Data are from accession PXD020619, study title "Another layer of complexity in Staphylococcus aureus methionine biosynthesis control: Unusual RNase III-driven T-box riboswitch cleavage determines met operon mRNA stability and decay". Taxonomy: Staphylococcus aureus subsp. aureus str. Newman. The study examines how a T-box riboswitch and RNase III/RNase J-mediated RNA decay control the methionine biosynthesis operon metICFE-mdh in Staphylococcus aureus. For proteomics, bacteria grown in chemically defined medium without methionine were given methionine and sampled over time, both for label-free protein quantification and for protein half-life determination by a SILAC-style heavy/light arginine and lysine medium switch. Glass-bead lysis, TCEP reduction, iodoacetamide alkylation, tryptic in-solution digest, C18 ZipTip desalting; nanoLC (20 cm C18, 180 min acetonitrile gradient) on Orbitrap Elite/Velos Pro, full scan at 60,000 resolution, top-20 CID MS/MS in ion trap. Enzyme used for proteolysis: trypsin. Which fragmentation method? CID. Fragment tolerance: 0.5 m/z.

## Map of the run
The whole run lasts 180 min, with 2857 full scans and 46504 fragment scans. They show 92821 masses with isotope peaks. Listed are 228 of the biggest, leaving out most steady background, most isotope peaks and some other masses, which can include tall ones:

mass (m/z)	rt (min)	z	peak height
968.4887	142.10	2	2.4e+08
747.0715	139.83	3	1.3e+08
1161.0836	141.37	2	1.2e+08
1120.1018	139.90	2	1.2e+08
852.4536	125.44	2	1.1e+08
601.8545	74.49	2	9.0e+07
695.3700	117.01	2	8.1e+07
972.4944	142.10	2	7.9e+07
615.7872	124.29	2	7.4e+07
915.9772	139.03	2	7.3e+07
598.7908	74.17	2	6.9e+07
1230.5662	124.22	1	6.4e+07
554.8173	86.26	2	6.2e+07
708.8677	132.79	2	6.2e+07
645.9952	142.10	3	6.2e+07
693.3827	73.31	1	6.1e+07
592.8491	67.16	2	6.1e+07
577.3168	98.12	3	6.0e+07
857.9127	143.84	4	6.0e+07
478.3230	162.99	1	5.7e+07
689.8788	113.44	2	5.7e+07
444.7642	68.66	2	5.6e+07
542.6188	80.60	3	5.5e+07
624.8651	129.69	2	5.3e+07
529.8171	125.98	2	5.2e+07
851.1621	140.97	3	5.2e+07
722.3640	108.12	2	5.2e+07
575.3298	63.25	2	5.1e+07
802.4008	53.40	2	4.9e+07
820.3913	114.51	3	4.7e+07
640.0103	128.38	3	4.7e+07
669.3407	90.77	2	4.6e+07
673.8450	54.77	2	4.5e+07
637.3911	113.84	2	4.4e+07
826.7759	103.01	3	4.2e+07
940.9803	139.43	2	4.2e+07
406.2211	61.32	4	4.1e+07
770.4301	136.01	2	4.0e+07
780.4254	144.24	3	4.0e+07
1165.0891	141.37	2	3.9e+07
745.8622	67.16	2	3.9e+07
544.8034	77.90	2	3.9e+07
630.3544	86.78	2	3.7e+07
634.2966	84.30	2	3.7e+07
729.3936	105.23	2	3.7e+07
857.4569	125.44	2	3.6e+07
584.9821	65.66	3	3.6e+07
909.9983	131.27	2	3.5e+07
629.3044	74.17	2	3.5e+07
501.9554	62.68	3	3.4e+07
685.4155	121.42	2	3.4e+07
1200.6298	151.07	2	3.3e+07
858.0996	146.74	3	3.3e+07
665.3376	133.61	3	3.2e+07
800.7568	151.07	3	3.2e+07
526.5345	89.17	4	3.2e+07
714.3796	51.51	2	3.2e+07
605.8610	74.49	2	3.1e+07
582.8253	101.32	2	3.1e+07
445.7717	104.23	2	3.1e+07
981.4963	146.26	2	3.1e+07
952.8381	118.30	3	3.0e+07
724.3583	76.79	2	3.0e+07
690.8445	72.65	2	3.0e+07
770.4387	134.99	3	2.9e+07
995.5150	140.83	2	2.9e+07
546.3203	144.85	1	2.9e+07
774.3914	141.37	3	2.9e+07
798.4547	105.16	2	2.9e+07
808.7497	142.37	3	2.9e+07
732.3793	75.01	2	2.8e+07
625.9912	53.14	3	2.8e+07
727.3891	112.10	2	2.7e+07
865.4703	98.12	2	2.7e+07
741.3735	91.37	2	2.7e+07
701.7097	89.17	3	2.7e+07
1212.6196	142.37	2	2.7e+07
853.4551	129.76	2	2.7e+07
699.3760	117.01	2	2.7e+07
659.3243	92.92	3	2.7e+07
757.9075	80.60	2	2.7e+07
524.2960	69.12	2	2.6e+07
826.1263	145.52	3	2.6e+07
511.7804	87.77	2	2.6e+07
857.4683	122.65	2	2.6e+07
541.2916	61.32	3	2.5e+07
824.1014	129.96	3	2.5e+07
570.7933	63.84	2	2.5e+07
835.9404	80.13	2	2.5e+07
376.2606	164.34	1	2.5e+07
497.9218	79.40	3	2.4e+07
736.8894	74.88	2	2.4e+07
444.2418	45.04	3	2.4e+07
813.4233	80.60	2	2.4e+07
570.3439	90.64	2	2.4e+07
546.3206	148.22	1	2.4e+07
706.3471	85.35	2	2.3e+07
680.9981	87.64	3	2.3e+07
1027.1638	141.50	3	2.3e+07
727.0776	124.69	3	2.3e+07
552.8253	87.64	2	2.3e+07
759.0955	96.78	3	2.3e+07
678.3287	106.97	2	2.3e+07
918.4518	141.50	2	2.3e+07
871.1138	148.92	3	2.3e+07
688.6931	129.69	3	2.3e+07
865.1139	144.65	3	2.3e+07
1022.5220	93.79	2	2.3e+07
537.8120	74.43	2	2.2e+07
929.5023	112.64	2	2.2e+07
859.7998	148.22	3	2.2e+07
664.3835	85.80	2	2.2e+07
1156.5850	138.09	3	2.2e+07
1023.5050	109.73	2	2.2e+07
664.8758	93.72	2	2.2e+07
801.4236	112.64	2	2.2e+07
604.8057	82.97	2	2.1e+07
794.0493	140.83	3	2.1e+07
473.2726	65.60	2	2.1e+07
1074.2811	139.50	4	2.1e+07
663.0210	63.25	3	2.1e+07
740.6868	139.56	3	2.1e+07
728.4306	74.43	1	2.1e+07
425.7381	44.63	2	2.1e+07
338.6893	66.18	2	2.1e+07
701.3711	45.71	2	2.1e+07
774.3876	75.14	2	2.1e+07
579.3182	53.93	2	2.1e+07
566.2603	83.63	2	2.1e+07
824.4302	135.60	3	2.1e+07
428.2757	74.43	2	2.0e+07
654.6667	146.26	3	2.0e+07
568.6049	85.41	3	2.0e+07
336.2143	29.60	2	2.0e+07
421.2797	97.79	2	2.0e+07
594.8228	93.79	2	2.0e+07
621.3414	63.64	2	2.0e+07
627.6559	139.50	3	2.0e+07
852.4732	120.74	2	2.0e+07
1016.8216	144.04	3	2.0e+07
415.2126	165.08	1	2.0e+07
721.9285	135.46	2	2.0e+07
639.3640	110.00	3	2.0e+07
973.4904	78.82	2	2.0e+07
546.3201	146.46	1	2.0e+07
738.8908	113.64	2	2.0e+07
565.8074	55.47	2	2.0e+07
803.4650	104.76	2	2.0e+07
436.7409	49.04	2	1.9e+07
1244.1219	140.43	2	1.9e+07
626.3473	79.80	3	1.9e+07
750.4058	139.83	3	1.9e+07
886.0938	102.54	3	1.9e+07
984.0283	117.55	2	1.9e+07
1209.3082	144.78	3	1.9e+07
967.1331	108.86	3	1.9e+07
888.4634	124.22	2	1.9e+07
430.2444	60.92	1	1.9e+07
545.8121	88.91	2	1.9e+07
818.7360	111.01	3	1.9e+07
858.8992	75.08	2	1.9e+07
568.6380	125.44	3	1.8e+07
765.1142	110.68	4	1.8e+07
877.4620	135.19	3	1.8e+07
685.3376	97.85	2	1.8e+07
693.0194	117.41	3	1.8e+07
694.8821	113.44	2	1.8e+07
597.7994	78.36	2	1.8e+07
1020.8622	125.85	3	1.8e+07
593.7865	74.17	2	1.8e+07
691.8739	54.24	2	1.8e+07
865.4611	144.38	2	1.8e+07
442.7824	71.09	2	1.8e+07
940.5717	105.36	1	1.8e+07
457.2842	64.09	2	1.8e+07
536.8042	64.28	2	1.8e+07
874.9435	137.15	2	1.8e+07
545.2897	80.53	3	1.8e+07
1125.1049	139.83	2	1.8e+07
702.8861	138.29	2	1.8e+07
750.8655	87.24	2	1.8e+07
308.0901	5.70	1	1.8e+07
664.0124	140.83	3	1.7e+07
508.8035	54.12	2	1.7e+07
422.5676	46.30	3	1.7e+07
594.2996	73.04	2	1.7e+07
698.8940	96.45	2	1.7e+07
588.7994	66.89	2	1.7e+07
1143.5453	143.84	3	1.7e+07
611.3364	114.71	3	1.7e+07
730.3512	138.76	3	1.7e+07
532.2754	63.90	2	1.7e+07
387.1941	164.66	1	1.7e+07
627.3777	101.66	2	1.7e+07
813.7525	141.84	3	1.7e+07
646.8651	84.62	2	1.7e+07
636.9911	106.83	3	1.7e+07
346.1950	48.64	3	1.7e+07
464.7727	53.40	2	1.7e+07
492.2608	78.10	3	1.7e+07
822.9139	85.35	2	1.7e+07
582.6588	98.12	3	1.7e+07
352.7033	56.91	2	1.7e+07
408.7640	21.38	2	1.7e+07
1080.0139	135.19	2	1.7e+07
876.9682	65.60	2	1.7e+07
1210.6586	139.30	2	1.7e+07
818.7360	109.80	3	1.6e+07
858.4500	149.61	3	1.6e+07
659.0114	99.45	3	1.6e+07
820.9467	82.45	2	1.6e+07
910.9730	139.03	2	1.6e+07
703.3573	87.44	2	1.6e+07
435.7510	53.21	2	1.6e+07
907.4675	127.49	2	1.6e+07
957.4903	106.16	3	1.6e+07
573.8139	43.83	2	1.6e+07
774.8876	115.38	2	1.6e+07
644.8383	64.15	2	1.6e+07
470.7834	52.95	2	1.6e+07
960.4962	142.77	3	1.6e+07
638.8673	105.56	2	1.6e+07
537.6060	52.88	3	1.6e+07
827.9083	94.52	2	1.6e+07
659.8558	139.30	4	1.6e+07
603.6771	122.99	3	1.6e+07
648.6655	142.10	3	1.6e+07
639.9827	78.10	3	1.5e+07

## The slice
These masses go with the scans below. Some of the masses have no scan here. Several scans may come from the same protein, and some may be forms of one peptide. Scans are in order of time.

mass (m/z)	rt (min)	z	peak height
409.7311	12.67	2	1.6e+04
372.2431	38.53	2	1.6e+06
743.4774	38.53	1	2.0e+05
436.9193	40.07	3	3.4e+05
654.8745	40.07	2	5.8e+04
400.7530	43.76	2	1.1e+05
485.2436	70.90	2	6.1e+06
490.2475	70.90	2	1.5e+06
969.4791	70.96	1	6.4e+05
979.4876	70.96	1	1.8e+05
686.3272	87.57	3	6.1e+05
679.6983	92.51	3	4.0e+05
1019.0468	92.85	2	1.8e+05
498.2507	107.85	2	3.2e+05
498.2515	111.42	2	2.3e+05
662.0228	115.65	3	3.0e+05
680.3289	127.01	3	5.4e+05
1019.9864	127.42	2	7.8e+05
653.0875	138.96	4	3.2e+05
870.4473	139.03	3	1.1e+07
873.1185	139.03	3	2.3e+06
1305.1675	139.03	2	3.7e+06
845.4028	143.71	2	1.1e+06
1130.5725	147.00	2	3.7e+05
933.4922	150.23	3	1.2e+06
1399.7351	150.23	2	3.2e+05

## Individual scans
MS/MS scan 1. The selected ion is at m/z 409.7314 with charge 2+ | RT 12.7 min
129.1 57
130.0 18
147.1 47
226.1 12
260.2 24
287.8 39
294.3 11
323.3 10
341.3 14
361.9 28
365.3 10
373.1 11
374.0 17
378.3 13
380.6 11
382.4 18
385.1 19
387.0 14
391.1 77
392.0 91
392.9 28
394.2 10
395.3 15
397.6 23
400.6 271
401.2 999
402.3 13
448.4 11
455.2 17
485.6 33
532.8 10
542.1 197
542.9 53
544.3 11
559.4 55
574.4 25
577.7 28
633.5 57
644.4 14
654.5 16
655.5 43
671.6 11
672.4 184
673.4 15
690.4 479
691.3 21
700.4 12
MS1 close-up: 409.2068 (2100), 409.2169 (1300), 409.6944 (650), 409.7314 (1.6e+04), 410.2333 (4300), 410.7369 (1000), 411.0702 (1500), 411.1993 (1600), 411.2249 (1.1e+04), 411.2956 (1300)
Marked peaks: {"129.1": "y1-H2O", "147.1": "y1", "260.2": "y2", "400.6": "parent-H2O++", "542.1": "b6-NH3", "542.9": "b6-NH3 isotope", "633.5": "y6", "655.5": "b7-NH3", "672.4": "b7", "690.4": "y7", "691.3": "y7 isotope"}
Rank 1: KGGQGMIK
Posterior probability: 0.99
Protein: Urease accessory protein UreG (ureG, A6QJD3)

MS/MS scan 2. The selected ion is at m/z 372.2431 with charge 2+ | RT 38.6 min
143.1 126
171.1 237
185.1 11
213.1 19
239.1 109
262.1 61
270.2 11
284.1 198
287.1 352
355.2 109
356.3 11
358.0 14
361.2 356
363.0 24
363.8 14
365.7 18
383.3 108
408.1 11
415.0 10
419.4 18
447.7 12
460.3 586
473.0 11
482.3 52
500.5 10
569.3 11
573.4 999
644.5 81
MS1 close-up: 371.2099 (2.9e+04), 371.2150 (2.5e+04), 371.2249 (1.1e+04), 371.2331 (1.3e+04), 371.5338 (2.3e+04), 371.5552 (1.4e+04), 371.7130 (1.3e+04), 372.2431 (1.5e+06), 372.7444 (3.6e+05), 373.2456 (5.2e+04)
Marked peaks: {"143.1": "a2", "171.1": "b2", "262.1": "y2", "284.1": "b3", "287.1": "y5++", "355.2": "a4", "361.2": "y3", "383.3": "b4", "460.3": "y4", "482.3": "b5", "569.3": "b6", "573.4": "y5", "644.5": "y6"}
Rank 1: VAIVVSR
Posterior probability: 0.99
Protein: 6,7-dimethyl-8-ribityllumazine synthase (ribH, A6QHU9)

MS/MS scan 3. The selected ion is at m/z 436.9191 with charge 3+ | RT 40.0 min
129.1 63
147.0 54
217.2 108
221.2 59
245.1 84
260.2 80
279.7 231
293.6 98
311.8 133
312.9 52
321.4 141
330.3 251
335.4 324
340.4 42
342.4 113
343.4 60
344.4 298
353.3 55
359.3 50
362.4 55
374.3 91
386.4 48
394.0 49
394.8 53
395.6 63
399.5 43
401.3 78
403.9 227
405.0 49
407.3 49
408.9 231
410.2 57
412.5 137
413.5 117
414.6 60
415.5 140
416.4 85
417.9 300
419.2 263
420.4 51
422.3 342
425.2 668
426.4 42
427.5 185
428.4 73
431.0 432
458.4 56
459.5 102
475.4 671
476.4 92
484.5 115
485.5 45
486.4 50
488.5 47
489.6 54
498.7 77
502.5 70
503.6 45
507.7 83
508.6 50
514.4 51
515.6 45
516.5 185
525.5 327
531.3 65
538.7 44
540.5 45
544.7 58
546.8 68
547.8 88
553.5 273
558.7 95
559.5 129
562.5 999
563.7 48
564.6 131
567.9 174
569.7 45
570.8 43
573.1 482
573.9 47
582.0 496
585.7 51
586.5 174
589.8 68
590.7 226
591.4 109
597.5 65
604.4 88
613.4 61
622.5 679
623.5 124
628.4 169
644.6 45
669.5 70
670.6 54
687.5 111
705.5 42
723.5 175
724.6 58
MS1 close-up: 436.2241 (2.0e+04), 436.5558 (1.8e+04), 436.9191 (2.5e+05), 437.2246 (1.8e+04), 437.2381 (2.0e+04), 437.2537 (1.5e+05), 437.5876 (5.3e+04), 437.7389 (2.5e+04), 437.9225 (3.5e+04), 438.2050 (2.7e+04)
Marked peaks: {"260.2": "y2", "311.8": "y5++", "335.4": "b6-H2O++", "342.4": "b3", "344.4": "b6++", "374.3": "y3", "417.9": "b7++", "422.3": "b4-NH3", "431.0": "parent-H2O+++", "475.4": "y4", "476.4": "y4 isotope", "484.5": "y8++", "525.5": "b9++", "562.5": "y9++", "573.1": "b10-H2O++", "582.0": "b10++", "586.5": "b5", "622.5": "y5", "623.5": "y5 isotope", "687.5": "b6", "723.5": "y6", "724.6": "y6 isotope"}
Rank 1: GKRPFTFTNLK
Posterior probability: 0.99
Protein: Urease accessory protein UreG (ureG, A6QJD3)

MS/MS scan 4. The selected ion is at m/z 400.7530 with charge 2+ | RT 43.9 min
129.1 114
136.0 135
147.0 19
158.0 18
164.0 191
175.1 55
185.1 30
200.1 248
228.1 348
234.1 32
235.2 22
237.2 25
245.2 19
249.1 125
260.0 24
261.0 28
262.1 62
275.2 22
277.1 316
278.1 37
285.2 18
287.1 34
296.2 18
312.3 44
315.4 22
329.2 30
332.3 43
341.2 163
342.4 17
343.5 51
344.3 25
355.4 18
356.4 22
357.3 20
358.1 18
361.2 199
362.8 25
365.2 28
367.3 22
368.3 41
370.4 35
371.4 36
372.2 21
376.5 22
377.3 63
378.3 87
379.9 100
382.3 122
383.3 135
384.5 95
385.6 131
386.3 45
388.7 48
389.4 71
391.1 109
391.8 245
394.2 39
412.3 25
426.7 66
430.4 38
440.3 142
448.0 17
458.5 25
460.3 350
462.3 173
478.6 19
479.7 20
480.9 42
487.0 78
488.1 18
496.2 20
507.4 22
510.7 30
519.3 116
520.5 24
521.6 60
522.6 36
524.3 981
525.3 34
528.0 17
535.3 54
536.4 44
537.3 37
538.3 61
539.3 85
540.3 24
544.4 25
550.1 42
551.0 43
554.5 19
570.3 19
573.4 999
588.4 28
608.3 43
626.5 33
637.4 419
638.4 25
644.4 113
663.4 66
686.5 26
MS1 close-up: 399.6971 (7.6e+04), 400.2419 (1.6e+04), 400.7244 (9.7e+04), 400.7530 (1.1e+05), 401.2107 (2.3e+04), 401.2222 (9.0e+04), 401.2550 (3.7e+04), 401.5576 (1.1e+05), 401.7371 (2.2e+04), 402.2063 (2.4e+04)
Relative to scan 2, the neutral mass is about 57.02 Da heavier. Recurring here: that scan's y2, y3, y4, y5 and y6. Shifted by that mass: scan 2's b2 to 228.1, b3 to 341.2, b4 to 440.3, b5 to 539.3.
Marked peaks: {"129.1": "a1", "175.1": "y1", "200.1": "a2", "228.1": "b2", "262.1": "y2", "341.2": "b3", "361.2": "y3", "391.8": "parent-H2O++", "440.3": "b4", "460.3": "y4", "539.3": "b5", "540.3": "b5 isotope", "573.4": "y5", "644.4": "y6"}
Rank 1: [+57.0215]-VAIVVSR
Posterior probability: 0.85
Protein: 6,7-dimethyl-8-ribityllumazine synthase (ribH, A6QHU9)

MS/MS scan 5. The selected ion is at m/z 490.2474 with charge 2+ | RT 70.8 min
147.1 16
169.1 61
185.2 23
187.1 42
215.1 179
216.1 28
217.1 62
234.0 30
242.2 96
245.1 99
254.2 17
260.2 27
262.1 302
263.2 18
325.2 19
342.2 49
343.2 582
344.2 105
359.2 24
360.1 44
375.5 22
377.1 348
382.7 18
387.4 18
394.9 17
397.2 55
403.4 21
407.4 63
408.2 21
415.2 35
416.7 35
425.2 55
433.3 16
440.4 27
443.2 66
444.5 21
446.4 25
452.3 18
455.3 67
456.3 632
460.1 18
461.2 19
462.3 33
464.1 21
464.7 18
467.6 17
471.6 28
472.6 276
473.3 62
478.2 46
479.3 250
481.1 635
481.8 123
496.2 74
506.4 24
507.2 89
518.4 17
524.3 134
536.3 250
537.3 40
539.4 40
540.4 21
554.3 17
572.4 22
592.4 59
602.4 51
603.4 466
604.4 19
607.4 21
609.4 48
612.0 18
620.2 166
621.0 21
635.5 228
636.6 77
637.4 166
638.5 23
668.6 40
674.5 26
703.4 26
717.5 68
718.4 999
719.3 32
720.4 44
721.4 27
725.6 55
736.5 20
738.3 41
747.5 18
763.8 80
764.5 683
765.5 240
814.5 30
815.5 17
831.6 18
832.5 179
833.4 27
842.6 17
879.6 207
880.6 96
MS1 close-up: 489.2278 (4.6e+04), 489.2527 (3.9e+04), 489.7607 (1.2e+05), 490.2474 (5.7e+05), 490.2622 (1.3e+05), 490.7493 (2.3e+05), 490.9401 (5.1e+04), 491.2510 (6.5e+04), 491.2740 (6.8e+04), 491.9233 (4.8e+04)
Marked peaks: {"185.2": "y1", "242.2": "y2", "245.1": "b2-NH3", "262.1": "b2", "343.2": "y3", "359.2": "b3-H2O", "360.1": "b3-NH3", "377.1": "b3", "456.3": "y4", "481.1": "parent-H2O++", "496.2": "a4", "507.2": "b4-NH3", "524.3": "b4", "603.4": "y5", "604.4": "y5 isotope", "637.4": "b5", "638.5": "b5 isotope", "718.4": "y6", "719.3": "y6 isotope", "720.4": "b6-H2O", "814.5": "y7-H2O", "832.5": "y7", "833.4": "y7 isotope"}
Rank 1: FNDFITGR[+10.0083]
Posterior probability: 0.99
Protein: 6,7-dimethyl-8-ribityllumazine synthase (ribH, A6QHU9)

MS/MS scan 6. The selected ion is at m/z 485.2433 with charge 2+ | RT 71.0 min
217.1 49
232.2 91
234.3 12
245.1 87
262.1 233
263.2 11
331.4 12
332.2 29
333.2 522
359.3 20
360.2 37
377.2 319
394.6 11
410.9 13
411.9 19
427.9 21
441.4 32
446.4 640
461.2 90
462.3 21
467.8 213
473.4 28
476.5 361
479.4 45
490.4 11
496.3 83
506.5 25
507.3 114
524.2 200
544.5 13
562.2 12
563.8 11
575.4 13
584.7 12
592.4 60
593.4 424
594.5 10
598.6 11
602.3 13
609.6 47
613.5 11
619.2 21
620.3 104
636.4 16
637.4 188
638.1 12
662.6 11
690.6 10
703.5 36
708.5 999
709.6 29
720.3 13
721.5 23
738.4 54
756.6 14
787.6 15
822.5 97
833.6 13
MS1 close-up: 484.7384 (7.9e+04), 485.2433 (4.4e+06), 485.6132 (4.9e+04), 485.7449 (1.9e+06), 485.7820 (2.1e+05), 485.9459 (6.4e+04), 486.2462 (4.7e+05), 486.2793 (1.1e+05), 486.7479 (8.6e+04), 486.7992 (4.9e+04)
Relative to scan 5, the neutral mass is about 10.01 Da lighter. Shared peaks include that scan's b2, b3, b4 and b5. Moved by the same mass: scan 5's y2 to 232.2, y3 to 333.2, y4 to 446.4, y5 to 593.4, y6 to 708.5.
Marked peaks: {"232.2": "y2", "245.1": "b2-NH3", "262.1": "b2", "333.2": "y3", "360.2": "b3-NH3", "377.2": "b3", "446.4": "y4", "476.5": "parent-H2O++", "496.3": "a4", "507.3": "b4-NH3", "524.2": "b4", "593.4": "y5", "594.5": "y5 isotope", "619.2": "b5-H2O", "620.3": "b5-NH3", "637.4": "b5", "708.5": "y6", "709.6": "y6 isotope", "738.4": "b6", "822.5": "y7"}
Rank 1: FNDFITGR
Posterior probability: 0.99
Protein: 6,7-dimethyl-8-ribityllumazine synthase (ribH, A6QHU9)

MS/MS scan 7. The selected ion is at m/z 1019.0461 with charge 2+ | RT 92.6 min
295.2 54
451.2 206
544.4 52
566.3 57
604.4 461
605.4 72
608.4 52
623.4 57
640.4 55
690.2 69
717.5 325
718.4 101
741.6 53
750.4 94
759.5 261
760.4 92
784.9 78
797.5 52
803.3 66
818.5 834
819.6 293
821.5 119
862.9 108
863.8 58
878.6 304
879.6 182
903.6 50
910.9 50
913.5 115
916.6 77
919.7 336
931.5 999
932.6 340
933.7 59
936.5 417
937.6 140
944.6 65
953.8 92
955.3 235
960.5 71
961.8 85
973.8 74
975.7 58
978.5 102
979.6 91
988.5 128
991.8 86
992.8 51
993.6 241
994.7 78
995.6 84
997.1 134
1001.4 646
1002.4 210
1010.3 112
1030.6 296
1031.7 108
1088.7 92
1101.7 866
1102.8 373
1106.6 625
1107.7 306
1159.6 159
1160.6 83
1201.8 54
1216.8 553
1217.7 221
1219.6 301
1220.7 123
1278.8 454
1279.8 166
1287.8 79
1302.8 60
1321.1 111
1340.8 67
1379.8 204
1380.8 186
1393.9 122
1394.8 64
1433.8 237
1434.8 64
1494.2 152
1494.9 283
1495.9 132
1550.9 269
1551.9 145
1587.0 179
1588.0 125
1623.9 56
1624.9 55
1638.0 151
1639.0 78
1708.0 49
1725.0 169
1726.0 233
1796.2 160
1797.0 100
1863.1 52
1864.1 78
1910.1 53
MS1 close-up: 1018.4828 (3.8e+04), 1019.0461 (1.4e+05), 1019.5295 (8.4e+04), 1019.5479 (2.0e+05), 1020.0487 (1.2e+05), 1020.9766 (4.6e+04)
Marked peaks: {"295.2": "b3-H2O", "544.4": "b6", "604.4": "y5", "605.4": "y5 isotope", "640.4": "b7-H2O", "717.5": "y6", "718.4": "y6 isotope", "818.5": "y7", "821.5": "b8", "913.5": "y8-H2O", "931.5": "y8", "932.6": "y8 isotope", "936.5": "b9", "937.6": "b9 isotope", "955.3": "y18++", "1010.3": "parent-H2O++", "1030.6": "y9", "1031.7": "y9 isotope", "1101.7": "y10", "1102.8": "y10 isotope", "1106.6": "b11", "1107.7": "b11 isotope", "1201.8": "b12-H2O", "1216.8": "y11", "1217.7": "y11 isotope", "1219.6": "b12", "1220.7": "b12 isotope", "1302.8": "b13-H2O", "1379.8": "y12", "1380.8": "y12 isotope", "1433.8": "b14", "1434.8": "b14 isotope", "1550.9": "y14", "1551.9": "y14 isotope", "1638.0": "y15", "1639.0": "y15 isotope", "1708.0": "y16-NH3", "1725.0": "y16", "1863.1": "b18"}
Rank 1: KLASSGNYDAVITLGC[+57.0215]VIR
Posterior probability: 0.99
Protein: 6,7-dimethyl-8-ribityllumazine synthase (ribH, A6QHU9)

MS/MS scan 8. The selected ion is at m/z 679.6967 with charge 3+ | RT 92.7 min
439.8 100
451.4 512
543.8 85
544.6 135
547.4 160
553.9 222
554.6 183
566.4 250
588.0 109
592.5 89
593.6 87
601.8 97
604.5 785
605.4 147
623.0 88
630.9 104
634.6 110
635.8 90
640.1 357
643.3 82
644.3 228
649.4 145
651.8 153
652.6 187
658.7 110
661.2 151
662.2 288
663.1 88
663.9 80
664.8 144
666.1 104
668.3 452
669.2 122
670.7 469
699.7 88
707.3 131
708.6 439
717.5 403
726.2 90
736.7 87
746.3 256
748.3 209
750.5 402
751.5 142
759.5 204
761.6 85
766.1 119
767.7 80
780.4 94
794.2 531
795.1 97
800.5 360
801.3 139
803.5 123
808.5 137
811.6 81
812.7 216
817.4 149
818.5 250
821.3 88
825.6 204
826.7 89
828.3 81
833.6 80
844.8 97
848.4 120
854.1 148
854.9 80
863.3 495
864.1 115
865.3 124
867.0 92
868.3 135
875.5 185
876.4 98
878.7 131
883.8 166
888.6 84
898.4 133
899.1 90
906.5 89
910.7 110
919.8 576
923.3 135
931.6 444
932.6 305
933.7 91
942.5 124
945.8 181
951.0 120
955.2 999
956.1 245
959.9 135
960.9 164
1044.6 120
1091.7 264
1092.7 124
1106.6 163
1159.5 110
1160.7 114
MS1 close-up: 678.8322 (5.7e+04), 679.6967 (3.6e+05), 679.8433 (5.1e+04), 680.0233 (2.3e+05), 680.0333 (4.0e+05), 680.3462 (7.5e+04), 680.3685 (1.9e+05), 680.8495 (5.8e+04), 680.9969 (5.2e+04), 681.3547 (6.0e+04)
Same neutral mass as scan 7, in a different charge state and at about the same time. The peaks in common include scan 7's b11, y5, y6, y7, y8 and y18++.
Marked peaks: {"547.4": "y4", "553.9": "b11++", "604.5": "y5", "605.4": "y5 isotope", "661.2": "b13++", "708.6": "b14-H2O++", "717.5": "y6", "818.5": "y7", "863.3": "y16++", "875.5": "b17++", "931.6": "y8", "932.6": "y8 isotope", "955.2": "y18++", "1106.6": "b11"}
Rank 1: KLASSGNYDAVITLGC[+57.0215]VIR
Posterior probability: 0.99
Protein: 6,7-dimethyl-8-ribityllumazine synthase (ribH, A6QHU9)

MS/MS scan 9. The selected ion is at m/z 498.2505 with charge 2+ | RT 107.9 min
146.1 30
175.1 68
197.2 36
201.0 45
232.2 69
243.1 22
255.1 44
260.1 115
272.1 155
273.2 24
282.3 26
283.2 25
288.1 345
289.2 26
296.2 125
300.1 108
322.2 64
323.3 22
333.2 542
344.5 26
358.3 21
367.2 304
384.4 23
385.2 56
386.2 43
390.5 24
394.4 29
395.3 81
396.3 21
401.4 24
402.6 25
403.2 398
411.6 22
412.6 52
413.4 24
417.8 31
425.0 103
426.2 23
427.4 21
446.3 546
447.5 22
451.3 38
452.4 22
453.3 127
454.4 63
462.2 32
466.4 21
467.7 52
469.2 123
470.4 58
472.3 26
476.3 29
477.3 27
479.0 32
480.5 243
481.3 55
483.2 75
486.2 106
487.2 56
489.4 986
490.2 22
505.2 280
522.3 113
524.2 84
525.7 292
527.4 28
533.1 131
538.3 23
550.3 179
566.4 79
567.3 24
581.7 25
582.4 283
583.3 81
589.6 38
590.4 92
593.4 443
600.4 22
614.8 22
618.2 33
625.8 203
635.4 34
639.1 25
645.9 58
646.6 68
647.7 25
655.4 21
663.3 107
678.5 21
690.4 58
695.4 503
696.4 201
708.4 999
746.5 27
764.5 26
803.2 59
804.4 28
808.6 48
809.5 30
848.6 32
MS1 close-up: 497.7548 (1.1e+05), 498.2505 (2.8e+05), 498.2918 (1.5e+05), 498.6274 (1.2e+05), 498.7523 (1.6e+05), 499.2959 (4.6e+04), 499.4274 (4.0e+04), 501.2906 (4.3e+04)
Compared with scan 6, this peptide measures about 26.01 Da heavier. Recurring here: scan 6's y2, y3, y4, y5 and y6. Shifted by that mass: scan 6's b2 to 288.1, b3 to 403.2, b4 to 550.3, b5 to 663.3.
Marked peaks: {"175.1": "y1", "232.2": "y2", "260.1": "a2", "288.1": "b2", "333.2": "y3", "385.2": "b3-H2O", "403.2": "b3", "446.3": "y4", "447.5": "y4 isotope", "489.4": "parent-H2O++", "550.3": "b4", "593.4": "y5", "663.3": "b5", "690.4": "y6-H2O", "708.4": "y6", "746.5": "b6-H2O"}
Rank 1: [+26.0157]-FNDFITGR
Posterior probability: 0.80
Protein: 6,7-dimethyl-8-ribityllumazine synthase (ribH, A6QHU9), if the peptide is right

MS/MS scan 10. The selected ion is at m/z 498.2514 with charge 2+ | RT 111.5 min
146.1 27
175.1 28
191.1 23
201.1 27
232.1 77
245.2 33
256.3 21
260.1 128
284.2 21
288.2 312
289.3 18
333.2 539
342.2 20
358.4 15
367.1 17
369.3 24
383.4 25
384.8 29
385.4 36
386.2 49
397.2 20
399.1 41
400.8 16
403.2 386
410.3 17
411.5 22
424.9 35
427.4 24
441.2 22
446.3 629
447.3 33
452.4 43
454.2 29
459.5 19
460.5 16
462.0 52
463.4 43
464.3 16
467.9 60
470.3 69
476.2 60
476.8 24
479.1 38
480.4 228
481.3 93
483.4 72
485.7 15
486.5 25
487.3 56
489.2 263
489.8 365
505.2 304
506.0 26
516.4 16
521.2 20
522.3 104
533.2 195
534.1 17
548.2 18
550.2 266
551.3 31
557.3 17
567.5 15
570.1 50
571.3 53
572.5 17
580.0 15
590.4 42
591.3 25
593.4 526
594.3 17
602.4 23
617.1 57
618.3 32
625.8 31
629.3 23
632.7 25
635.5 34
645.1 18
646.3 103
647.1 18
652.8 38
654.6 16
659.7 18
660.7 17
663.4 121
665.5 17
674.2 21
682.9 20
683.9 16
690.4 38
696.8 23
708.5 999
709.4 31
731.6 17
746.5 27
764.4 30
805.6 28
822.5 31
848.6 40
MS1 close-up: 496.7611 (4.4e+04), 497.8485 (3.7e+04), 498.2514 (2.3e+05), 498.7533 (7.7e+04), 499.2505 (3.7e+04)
Relative to scan 6, the neutral mass is about 26.02 Da heavier. The peaks in common include that scan's y2, y3, y4, y5, y6 and y7. Shifted by that mass: scan 6's b2 to 288.2, b3 to 403.2, b4 to 550.2, b5 to 663.4, b6 to 764.4.
Marked peaks: {"146.1": "a1", "175.1": "y1", "232.1": "y2", "260.1": "a2", "288.2": "b2", "333.2": "y3", "386.2": "b3-NH3", "403.2": "b3", "446.3": "y4", "447.3": "y4 isotope", "489.2": "parent-H2O++", "522.3": "a4", "533.2": "b4-NH3", "534.1": "b4-NH3 isotope", "550.2": "b4", "551.3": "b4 isotope", "593.4": "y5", "594.3": "y5 isotope", "646.3": "b5-NH3", "663.4": "b5", "690.4": "y6-H2O", "708.5": "y6", "709.4": "y6 isotope", "764.4": "b6", "822.5": "y7"}
Rank 1: [+26.0157]-FNDFITGR
Posterior probability: 0.85
Protein: 6,7-dimethyl-8-ribityllumazine synthase (ribH, A6QHU9)

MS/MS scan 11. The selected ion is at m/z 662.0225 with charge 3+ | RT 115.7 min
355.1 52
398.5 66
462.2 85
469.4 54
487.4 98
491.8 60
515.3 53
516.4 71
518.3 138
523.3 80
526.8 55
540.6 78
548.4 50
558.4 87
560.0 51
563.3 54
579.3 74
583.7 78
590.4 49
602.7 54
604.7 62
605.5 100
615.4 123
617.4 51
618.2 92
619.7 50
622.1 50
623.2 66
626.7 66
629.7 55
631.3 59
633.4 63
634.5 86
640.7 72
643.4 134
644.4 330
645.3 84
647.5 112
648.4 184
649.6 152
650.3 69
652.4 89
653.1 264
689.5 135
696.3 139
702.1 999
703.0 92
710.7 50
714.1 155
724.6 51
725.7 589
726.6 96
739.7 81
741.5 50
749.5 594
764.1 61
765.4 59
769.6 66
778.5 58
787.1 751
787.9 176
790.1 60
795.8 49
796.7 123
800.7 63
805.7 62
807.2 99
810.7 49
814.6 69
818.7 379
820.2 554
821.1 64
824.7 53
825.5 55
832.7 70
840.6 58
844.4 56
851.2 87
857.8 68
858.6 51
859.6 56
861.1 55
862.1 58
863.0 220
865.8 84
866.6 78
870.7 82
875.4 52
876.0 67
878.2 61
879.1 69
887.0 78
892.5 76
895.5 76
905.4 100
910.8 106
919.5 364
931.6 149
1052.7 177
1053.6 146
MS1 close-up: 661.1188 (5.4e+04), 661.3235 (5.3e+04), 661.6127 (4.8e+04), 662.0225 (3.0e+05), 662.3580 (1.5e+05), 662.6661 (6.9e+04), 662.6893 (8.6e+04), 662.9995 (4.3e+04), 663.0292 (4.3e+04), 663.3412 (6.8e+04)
Marked peaks: {"487.4": "y4", "558.4": "y5", "648.4": "b14++", "689.5": "y6", "714.1": "b15++", "725.7": "b8", "726.6": "b8 isotope", "749.5": "b16++", "796.7": "b9", "818.7": "y7", "863.0": "b18++", "895.5": "b10", "910.8": "b19-H2O++", "919.5": "b19++", "931.6": "y8"}
Rank 1: [+26.0157]-AGNKGAEAAVSAIEMANLLK
Posterior probability: 0.80
Protein: 6,7-dimethyl-8-ribityllumazine synthase (ribH, A6QHU9), if the peptide is right

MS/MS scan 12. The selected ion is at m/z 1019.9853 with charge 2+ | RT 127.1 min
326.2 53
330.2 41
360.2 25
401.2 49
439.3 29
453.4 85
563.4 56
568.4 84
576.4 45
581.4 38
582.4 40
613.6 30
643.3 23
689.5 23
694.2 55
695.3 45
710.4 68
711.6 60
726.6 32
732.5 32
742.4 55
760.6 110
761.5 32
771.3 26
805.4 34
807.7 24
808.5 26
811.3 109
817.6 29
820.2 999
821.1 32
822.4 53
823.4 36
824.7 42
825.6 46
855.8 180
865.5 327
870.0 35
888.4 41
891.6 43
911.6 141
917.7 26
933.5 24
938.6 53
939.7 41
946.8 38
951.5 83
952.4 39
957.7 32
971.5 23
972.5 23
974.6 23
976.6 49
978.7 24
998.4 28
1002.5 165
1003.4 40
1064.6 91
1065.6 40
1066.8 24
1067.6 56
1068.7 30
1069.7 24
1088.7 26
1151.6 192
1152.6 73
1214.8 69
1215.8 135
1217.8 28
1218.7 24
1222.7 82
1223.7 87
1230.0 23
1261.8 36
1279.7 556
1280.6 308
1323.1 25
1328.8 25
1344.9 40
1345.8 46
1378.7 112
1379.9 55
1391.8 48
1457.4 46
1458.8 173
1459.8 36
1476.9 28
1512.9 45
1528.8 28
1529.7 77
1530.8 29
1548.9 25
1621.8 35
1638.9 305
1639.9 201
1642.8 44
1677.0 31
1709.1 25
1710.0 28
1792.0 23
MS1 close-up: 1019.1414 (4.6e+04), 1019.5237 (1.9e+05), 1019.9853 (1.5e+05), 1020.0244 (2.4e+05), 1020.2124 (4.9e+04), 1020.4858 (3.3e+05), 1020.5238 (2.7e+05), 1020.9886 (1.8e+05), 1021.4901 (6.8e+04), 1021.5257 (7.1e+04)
Marked peaks: {"330.2": "b3", "401.2": "b4", "563.4": "y5", "576.4": "y10++", "643.3": "b6-H2O", "732.5": "a7", "742.4": "b7-H2O", "760.6": "b7", "761.5": "b7 isotope", "805.4": "y7-NH3", "811.3": "y15-H2O++", "817.6": "b8", "820.2": "y15++", "822.4": "y7", "823.4": "y7 isotope", "855.8": "y16++", "933.5": "y8-H2O", "951.5": "y8", "952.4": "y8 isotope", "1064.6": "y9", "1065.6": "y9 isotope", "1088.7": "b11", "1151.6": "y10", "1152.6": "y10 isotope", "1217.8": "b12", "1218.7": "b12 isotope", "1222.7": "y11", "1279.7": "y12", "1280.6": "y12 isotope", "1345.8": "b13", "1378.7": "y13", "1379.9": "y13 isotope", "1458.8": "b14-H2O", "1476.9": "b14", "1529.7": "b15-H2O", "1621.8": "y15-NH3", "1638.9": "y15", "1639.9": "y15 isotope", "1677.0": "b16", "1792.0": "b17"}
Rank 1: TDLAPYVGASLEQMAEDTK
Posterior probability: 0.99
Protein: Urease accessory protein UreG (ureG, A6QJD3)

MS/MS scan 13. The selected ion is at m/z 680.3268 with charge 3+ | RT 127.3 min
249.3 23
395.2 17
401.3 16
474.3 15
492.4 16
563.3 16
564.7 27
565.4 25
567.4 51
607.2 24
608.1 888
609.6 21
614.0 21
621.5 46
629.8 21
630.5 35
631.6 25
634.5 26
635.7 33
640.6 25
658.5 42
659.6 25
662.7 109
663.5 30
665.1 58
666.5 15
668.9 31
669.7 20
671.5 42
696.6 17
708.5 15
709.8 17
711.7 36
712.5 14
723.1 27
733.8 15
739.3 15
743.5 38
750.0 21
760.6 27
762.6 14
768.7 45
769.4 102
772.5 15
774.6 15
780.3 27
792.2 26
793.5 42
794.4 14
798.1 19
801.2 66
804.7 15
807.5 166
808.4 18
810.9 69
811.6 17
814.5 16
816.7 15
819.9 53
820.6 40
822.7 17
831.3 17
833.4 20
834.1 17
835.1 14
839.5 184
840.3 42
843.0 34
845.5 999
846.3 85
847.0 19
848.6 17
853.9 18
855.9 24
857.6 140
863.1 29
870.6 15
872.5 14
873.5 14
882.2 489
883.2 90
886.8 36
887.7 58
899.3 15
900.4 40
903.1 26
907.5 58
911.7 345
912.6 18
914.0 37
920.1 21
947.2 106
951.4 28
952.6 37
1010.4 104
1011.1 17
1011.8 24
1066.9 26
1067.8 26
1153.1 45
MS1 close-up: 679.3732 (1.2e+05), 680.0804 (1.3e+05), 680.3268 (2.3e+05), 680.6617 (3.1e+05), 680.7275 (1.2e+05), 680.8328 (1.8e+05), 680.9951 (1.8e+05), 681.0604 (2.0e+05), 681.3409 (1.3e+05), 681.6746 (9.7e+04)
Marked peaks: {"819.9": "y15++", "911.7": "y17++", "947.2": "b18++", "951.4": "y8"}
Rank 1: TDLAPYVGASLEQMAEDTK
Posterior probability: 0.90
Protein: Urease accessory protein UreG (ureG, A6QJD3)

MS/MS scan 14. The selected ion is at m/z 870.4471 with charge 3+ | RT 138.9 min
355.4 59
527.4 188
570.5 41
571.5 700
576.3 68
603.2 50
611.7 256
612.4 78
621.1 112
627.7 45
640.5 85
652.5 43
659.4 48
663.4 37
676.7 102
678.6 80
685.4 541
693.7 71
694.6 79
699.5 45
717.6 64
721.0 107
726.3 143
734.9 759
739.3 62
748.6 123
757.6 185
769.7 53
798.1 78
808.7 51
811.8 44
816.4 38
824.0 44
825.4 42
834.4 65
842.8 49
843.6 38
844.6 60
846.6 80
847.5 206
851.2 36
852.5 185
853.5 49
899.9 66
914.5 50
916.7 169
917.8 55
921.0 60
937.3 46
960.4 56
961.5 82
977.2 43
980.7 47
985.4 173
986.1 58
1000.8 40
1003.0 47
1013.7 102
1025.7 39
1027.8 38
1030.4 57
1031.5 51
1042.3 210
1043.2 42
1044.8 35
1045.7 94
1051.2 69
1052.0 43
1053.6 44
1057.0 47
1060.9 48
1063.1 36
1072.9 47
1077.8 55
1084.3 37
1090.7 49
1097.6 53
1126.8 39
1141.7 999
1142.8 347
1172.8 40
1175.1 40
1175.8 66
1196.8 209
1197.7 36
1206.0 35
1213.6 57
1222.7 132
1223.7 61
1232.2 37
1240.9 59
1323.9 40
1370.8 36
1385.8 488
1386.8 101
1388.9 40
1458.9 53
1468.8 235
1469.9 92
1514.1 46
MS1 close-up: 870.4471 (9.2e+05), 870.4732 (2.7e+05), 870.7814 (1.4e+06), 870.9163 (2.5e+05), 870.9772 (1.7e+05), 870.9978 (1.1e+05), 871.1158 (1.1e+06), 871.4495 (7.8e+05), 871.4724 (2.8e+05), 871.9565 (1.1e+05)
Marked peaks: {"527.4": "y5", "571.5": "y11++", "621.1": "y12++", "640.5": "y6", "685.4": "b12++", "694.6": "y13++", "721.0": "y14-H2O++", "734.9": "b13++", "769.7": "y7", "847.5": "b16++", "916.7": "y8", "917.8": "y8 isotope", "921.0": "b17++", "985.4": "b18++", "1042.3": "b19++", "1044.8": "y10", "1072.9": "y20++", "1090.7": "b20++", "1141.7": "y11", "1142.8": "y11 isotope", "1196.8": "b22++", "1222.7": "b11", "1223.7": "b11 isotope", "1232.2": "b23++", "1240.9": "y12", "1458.9": "y14", "1468.8": "b13", "1469.9": "b13 isotope"}
Rank 1: HDVNEDNIDVAFVPGAFEIPLVAK
Posterior probability: 0.99
Protein: 6,7-dimethyl-8-ribityllumazine synthase (ribH, A6QHU9)

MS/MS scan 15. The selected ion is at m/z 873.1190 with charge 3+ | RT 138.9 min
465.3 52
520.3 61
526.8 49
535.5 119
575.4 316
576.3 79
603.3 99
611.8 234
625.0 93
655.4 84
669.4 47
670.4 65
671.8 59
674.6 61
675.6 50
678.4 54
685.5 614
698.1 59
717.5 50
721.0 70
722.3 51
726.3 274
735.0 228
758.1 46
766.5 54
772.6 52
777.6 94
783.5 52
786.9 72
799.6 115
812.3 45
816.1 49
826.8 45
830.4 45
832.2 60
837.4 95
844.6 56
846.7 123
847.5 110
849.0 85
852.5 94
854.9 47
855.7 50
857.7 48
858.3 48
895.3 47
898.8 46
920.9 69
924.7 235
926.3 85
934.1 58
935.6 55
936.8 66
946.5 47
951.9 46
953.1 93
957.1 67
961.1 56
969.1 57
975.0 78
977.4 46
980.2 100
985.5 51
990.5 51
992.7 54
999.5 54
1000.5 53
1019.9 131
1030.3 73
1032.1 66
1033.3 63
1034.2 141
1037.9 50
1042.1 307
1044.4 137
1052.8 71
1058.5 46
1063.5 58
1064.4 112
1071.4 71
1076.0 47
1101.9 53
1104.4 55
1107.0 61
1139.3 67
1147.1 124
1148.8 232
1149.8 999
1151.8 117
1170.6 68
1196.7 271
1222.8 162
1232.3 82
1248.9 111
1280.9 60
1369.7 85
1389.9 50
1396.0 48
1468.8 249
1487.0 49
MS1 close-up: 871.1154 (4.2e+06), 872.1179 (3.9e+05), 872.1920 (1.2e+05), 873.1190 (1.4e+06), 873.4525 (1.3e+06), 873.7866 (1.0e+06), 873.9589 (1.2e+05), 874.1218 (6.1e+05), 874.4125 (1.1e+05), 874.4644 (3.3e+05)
Relative to scan 14, this peptide measures about 8.02 Da heavier. Shared peaks include scan 14's b12++, b13, b13++, b19++ and b22++. Moved by the same mass: scan 14's y5 to 535.5, y7 to 777.6, y8 to 924.7, y10 to 1052.8, y11 to 1149.8.
Marked peaks: {"535.5": "y5", "575.4": "y11++", "625.0": "y12++", "685.5": "b12++", "735.0": "b13++", "777.6": "y7", "924.7": "y8", "1042.1": "b19++", "1052.8": "y10", "1147.1": "b21++", "1149.8": "y11", "1196.7": "b22++", "1248.9": "y12", "1369.7": "b12", "1396.0": "y13", "1468.8": "b13"}
Rank 1: HDVNEDNIDVAFVPGAFEIPLVAK[+8.0142]
Posterior probability: 0.99
Protein: 6,7-dimethyl-8-ribityllumazine synthase (ribH, A6QHU9)

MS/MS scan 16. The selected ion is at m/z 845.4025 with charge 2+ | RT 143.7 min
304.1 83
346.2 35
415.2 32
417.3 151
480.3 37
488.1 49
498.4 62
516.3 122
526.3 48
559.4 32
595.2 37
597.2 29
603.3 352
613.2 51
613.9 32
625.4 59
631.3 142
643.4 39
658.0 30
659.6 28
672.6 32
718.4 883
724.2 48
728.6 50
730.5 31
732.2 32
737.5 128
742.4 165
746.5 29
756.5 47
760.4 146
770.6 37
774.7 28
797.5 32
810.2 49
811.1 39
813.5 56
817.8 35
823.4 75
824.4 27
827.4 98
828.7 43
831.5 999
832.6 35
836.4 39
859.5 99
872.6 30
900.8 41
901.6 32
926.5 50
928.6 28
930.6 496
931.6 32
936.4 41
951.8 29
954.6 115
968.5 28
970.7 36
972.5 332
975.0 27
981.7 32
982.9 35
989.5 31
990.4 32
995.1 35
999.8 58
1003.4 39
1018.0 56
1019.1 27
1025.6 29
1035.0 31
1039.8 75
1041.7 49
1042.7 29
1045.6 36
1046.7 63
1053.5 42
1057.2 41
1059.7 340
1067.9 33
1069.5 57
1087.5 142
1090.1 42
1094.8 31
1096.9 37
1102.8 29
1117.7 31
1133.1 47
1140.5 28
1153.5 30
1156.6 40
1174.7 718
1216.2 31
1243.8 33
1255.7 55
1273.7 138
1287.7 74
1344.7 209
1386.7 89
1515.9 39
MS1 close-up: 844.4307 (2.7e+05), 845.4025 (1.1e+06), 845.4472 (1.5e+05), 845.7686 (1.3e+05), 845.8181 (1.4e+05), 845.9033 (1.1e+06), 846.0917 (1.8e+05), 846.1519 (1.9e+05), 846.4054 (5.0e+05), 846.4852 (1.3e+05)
Marked peaks: {"304.1": "y2", "346.2": "b3", "417.3": "y3", "516.3": "b5", "603.3": "y4", "613.2": "b6-H2O", "631.3": "b6", "718.4": "y5", "737.5": "y12++", "742.4": "b7-H2O", "760.4": "b7", "813.5": "y6-H2O", "831.5": "y6", "832.6": "y6 isotope", "859.5": "b8", "930.6": "y7", "931.6": "y7 isotope", "954.6": "b9-H2O", "972.5": "b9", "1059.7": "y8", "1069.5": "b10-H2O", "1087.5": "b10", "1156.6": "y9-H2O", "1174.7": "y9", "1255.7": "b11-H2O", "1273.7": "b11", "1287.7": "y10", "1344.7": "y11", "1386.7": "b12"}
Rank 1: TDEGLDEVIDWIER
Posterior probability: 0.99
Protein: Urease accessory protein UreG (ureG, A6QJD3)

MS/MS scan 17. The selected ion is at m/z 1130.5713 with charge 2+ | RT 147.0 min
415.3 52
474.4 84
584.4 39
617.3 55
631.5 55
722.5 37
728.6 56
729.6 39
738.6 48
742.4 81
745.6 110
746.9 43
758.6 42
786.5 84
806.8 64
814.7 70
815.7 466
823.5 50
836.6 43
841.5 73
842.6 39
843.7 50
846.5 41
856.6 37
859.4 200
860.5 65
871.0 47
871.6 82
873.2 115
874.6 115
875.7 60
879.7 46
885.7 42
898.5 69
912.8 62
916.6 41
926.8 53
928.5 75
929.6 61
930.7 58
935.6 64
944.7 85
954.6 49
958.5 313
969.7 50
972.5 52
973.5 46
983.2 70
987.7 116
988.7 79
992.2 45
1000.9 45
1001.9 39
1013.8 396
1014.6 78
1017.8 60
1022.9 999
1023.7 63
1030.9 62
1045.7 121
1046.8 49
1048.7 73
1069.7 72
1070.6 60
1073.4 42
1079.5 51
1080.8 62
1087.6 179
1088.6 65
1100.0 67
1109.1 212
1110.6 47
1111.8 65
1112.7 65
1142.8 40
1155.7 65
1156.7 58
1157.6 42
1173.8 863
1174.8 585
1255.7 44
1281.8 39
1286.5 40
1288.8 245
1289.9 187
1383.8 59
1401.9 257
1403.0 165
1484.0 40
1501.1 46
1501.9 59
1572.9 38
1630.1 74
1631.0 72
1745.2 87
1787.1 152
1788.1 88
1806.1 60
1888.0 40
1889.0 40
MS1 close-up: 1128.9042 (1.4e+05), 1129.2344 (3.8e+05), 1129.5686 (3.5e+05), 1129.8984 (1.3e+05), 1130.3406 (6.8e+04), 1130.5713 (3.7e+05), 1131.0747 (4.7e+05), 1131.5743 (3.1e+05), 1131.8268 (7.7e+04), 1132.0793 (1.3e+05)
Relative to scan 16, the neutral mass is about 570.34 Da heavier. Shared peaks include scan 16's b6, b8, b9 and b10. Shifted by that mass: that scan's y2 to 874.6 (y7 here), y3 to 987.7 (y8 here), y4 to 1173.8 (y9 here), y5 to 1288.8 (y10 here), y6 to 1401.9 (y11 here).
Marked peaks: {"474.4": "y4", "631.5": "b6", "728.6": "y6-NH3", "742.4": "b7-H2O", "745.6": "y6", "815.7": "y13++", "841.5": "b8-H2O", "842.6": "b8-H2O isotope", "856.6": "y7-H2O", "859.4": "b8", "860.5": "b8 isotope", "873.2": "y14++", "874.6": "y7", "875.7": "y7 isotope", "944.7": "b16++", "954.6": "b9-H2O", "958.5": "y16++", "969.7": "y8-H2O", "972.5": "b9", "987.7": "y8", "988.7": "y8 isotope", "1013.8": "y17-H2O++", "1022.9": "y17++", "1069.7": "b10-H2O", "1070.6": "b10-H2O isotope", "1087.6": "b10", "1088.6": "b10 isotope", "1155.7": "y9-H2O", "1173.8": "y9", "1174.8": "y9 isotope", "1255.7": "b11-H2O", "1288.8": "y10", "1289.9": "y10 isotope", "1383.8": "y11-H2O", "1401.9": "y11", "1403.0": "y11 isotope", "1484.0": "y12-NH3", "1630.1": "y13", "1631.0": "y13 isotope", "1745.2": "y14", "1787.1": "b15", "1788.1": "b15 isotope", "1888.0": "b16", "1889.0": "b16 isotope"}
Rank 1: TDEGLDEVIDWIERDTLLK
Posterior probability: 0.99
Protein: Urease accessory protein UreG (ureG, A6QJD3)

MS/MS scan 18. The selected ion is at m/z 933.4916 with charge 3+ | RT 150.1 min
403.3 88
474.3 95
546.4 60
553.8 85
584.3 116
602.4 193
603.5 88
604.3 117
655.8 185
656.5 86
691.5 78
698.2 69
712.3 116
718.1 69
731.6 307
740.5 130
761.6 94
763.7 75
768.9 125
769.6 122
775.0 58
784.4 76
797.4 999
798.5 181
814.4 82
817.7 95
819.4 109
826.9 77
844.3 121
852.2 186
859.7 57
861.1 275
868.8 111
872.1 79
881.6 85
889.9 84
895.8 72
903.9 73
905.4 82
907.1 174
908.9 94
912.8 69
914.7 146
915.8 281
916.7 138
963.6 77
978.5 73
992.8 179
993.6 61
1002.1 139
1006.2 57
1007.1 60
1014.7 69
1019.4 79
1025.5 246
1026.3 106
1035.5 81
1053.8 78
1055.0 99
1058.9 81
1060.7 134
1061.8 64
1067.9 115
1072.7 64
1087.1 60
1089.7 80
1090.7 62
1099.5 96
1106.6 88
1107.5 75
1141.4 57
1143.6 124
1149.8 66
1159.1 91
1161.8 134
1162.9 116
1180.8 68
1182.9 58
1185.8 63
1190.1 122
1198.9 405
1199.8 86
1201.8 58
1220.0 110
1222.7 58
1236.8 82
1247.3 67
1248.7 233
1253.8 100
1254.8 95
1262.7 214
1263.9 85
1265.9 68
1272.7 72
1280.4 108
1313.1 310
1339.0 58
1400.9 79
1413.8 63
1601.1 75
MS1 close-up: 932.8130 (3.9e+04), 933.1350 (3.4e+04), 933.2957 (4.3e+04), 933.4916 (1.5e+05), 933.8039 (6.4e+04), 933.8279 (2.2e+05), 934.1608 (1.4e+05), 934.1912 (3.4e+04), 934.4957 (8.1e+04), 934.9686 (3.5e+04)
Marked peaks: {"403.3": "y3", "474.3": "y4", "584.3": "b5", "602.4": "y5", "603.5": "y5 isotope", "731.6": "y6", "768.9": "b14++", "797.4": "b7", "798.5": "b7 isotope", "819.4": "b15++", "844.3": "y7", "861.1": "b16-H2O++", "903.9": "y16++", "1060.7": "y9", "1061.8": "y9 isotope", "1089.7": "b10-NH3", "1090.7": "b10-NH3 isotope", "1099.5": "b20++ or y20-H2O++", "1106.6": "b10", "1107.5": "b10 isotope", "1143.6": "y10-H2O", "1159.1": "y21++", "1161.8": "y10", "1162.9": "y10 isotope", "1198.9": "b22++", "1222.7": "y22++", "1236.8": "b11-NH3", "1253.8": "b11", "1254.8": "b11 isotope", "1262.7": "y11", "1263.9": "y11 isotope", "1280.4": "y23++", "1313.1": "b24++"}
Rank 1: [+26.0157]-VNDQTNVPVIFGILTTESIEQAVER
Posterior probability: 0.80
Protein: 6,7-dimethyl-8-ribityllumazine synthase (ribH, A6QHU9), if the peptide is right

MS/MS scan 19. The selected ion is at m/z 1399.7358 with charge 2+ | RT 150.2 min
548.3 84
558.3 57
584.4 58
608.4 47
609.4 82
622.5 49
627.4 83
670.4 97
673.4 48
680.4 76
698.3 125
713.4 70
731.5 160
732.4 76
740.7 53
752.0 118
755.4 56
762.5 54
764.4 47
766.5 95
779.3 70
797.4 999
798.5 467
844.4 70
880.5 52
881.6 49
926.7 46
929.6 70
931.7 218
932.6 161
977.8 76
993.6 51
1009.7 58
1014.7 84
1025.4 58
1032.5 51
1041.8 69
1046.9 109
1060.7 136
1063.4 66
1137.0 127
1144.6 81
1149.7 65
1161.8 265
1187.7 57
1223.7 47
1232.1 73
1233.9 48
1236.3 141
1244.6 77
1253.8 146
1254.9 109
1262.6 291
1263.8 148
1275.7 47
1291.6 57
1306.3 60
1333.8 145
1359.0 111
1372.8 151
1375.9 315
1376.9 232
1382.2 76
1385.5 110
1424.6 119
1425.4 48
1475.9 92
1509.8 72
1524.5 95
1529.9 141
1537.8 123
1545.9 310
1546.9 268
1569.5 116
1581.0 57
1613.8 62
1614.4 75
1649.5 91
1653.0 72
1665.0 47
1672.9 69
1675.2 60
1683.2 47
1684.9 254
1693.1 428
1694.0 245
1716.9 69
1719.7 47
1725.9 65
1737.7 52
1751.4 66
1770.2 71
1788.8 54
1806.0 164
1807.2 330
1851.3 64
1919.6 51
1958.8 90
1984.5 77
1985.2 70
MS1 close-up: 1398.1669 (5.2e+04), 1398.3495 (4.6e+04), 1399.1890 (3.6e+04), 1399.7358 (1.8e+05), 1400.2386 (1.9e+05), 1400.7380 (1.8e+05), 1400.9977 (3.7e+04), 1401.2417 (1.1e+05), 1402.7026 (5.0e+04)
Marked peaks: {"670.4": "a6", "680.4": "b6-H2O", "698.3": "b6", "713.4": "y6-H2O", "731.5": "y6", "732.4": "y6 isotope", "797.4": "b7", "798.5": "b7 isotope", "844.4": "y7", "931.7": "y8", "932.6": "y8 isotope", "993.6": "b9", "1060.7": "y9", "1144.6": "y10-NH3", "1161.8": "y10", "1253.8": "b11", "1254.9": "b11 isotope", "1262.6": "y11", "1375.9": "y12", "1376.9": "y12 isotope", "1545.9": "y14", "1546.9": "y14 isotope", "1693.1": "y15", "1694.0": "y15 isotope", "1806.0": "y16", "1985.2": "y18-NH3"}
Rank 1: [+26.0157]-VNDQTNVPVIFGILTTESIEQAVER
Posterior probability: 0.85
Protein: 6,7-dimethyl-8-ribityllumazine synthase (ribH, A6QHU9)

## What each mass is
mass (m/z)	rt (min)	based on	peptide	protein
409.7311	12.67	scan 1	KGGQGMIK	ureG
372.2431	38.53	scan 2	VAIVVSR	ribH
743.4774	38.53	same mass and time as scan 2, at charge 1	VAIVVSR	ribH
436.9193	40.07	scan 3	GKRPFTFTNLK	ureG
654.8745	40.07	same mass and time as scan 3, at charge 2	GKRPFTFTNLK	ureG
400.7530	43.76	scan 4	[+57.0215]-VAIVVSR	ribH
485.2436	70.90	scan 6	FNDFITGR	ribH
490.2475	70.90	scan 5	FNDFITGR[+10.0083]	ribH
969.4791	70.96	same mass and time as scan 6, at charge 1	FNDFITGR	ribH
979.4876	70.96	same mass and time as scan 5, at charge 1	FNDFITGR[+10.0083]	ribH
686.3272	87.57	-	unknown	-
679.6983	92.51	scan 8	KLASSGNYDAVITLGC[+57.0215]VIR	ribH
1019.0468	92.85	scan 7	KLASSGNYDAVITLGC[+57.0215]VIR	ribH
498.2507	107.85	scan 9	[+26.0157]-FNDFITGR (uncertain)	ribH, if the peptide is right
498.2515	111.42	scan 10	[+26.0157]-FNDFITGR	ribH
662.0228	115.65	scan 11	[+26.0157]-AGNKGAEAAVSAIEMANLLK (uncertain)	ribH, if the peptide is right
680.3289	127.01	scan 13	TDLAPYVGASLEQMAEDTK	ureG
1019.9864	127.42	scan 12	TDLAPYVGASLEQMAEDTK	ureG
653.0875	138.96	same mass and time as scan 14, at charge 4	HDVNEDNIDVAFVPGAFEIPLVAK	ribH
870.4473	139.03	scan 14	HDVNEDNIDVAFVPGAFEIPLVAK	ribH
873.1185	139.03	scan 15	HDVNEDNIDVAFVPGAFEIPLVAK[+8.0142]	ribH
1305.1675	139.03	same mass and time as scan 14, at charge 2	HDVNEDNIDVAFVPGAFEIPLVAK	ribH
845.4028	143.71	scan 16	TDEGLDEVIDWIER	ureG
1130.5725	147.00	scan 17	TDEGLDEVIDWIERDTLLK	ureG
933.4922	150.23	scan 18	[+26.0157]-VNDQTNVPVIFGILTTESIEQAVER (uncertain)	ribH, if the peptide is right
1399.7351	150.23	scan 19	[+26.0157]-VNDQTNVPVIFGILTTESIEQAVER	ribH

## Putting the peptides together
- Scans 1, 3, 12, 13, 16 and 17: 5 peptides of Urease accessory protein UreG (ureG, A6QJD3). These scans cover residues 134-141, 150-168 and 172-201 of its 204 residues.
- Scans 2, 4, 5, 6, 7, 8, 10, 14, 15 and 19: 5 peptides of 6,7-dimethyl-8-ribityllumazine synthase (ribH, A6QHU9). These scans cover residues 14-28, 40-82 and 102-126 of its 154 residues. Scans 9, 11 and 18 may belong here too.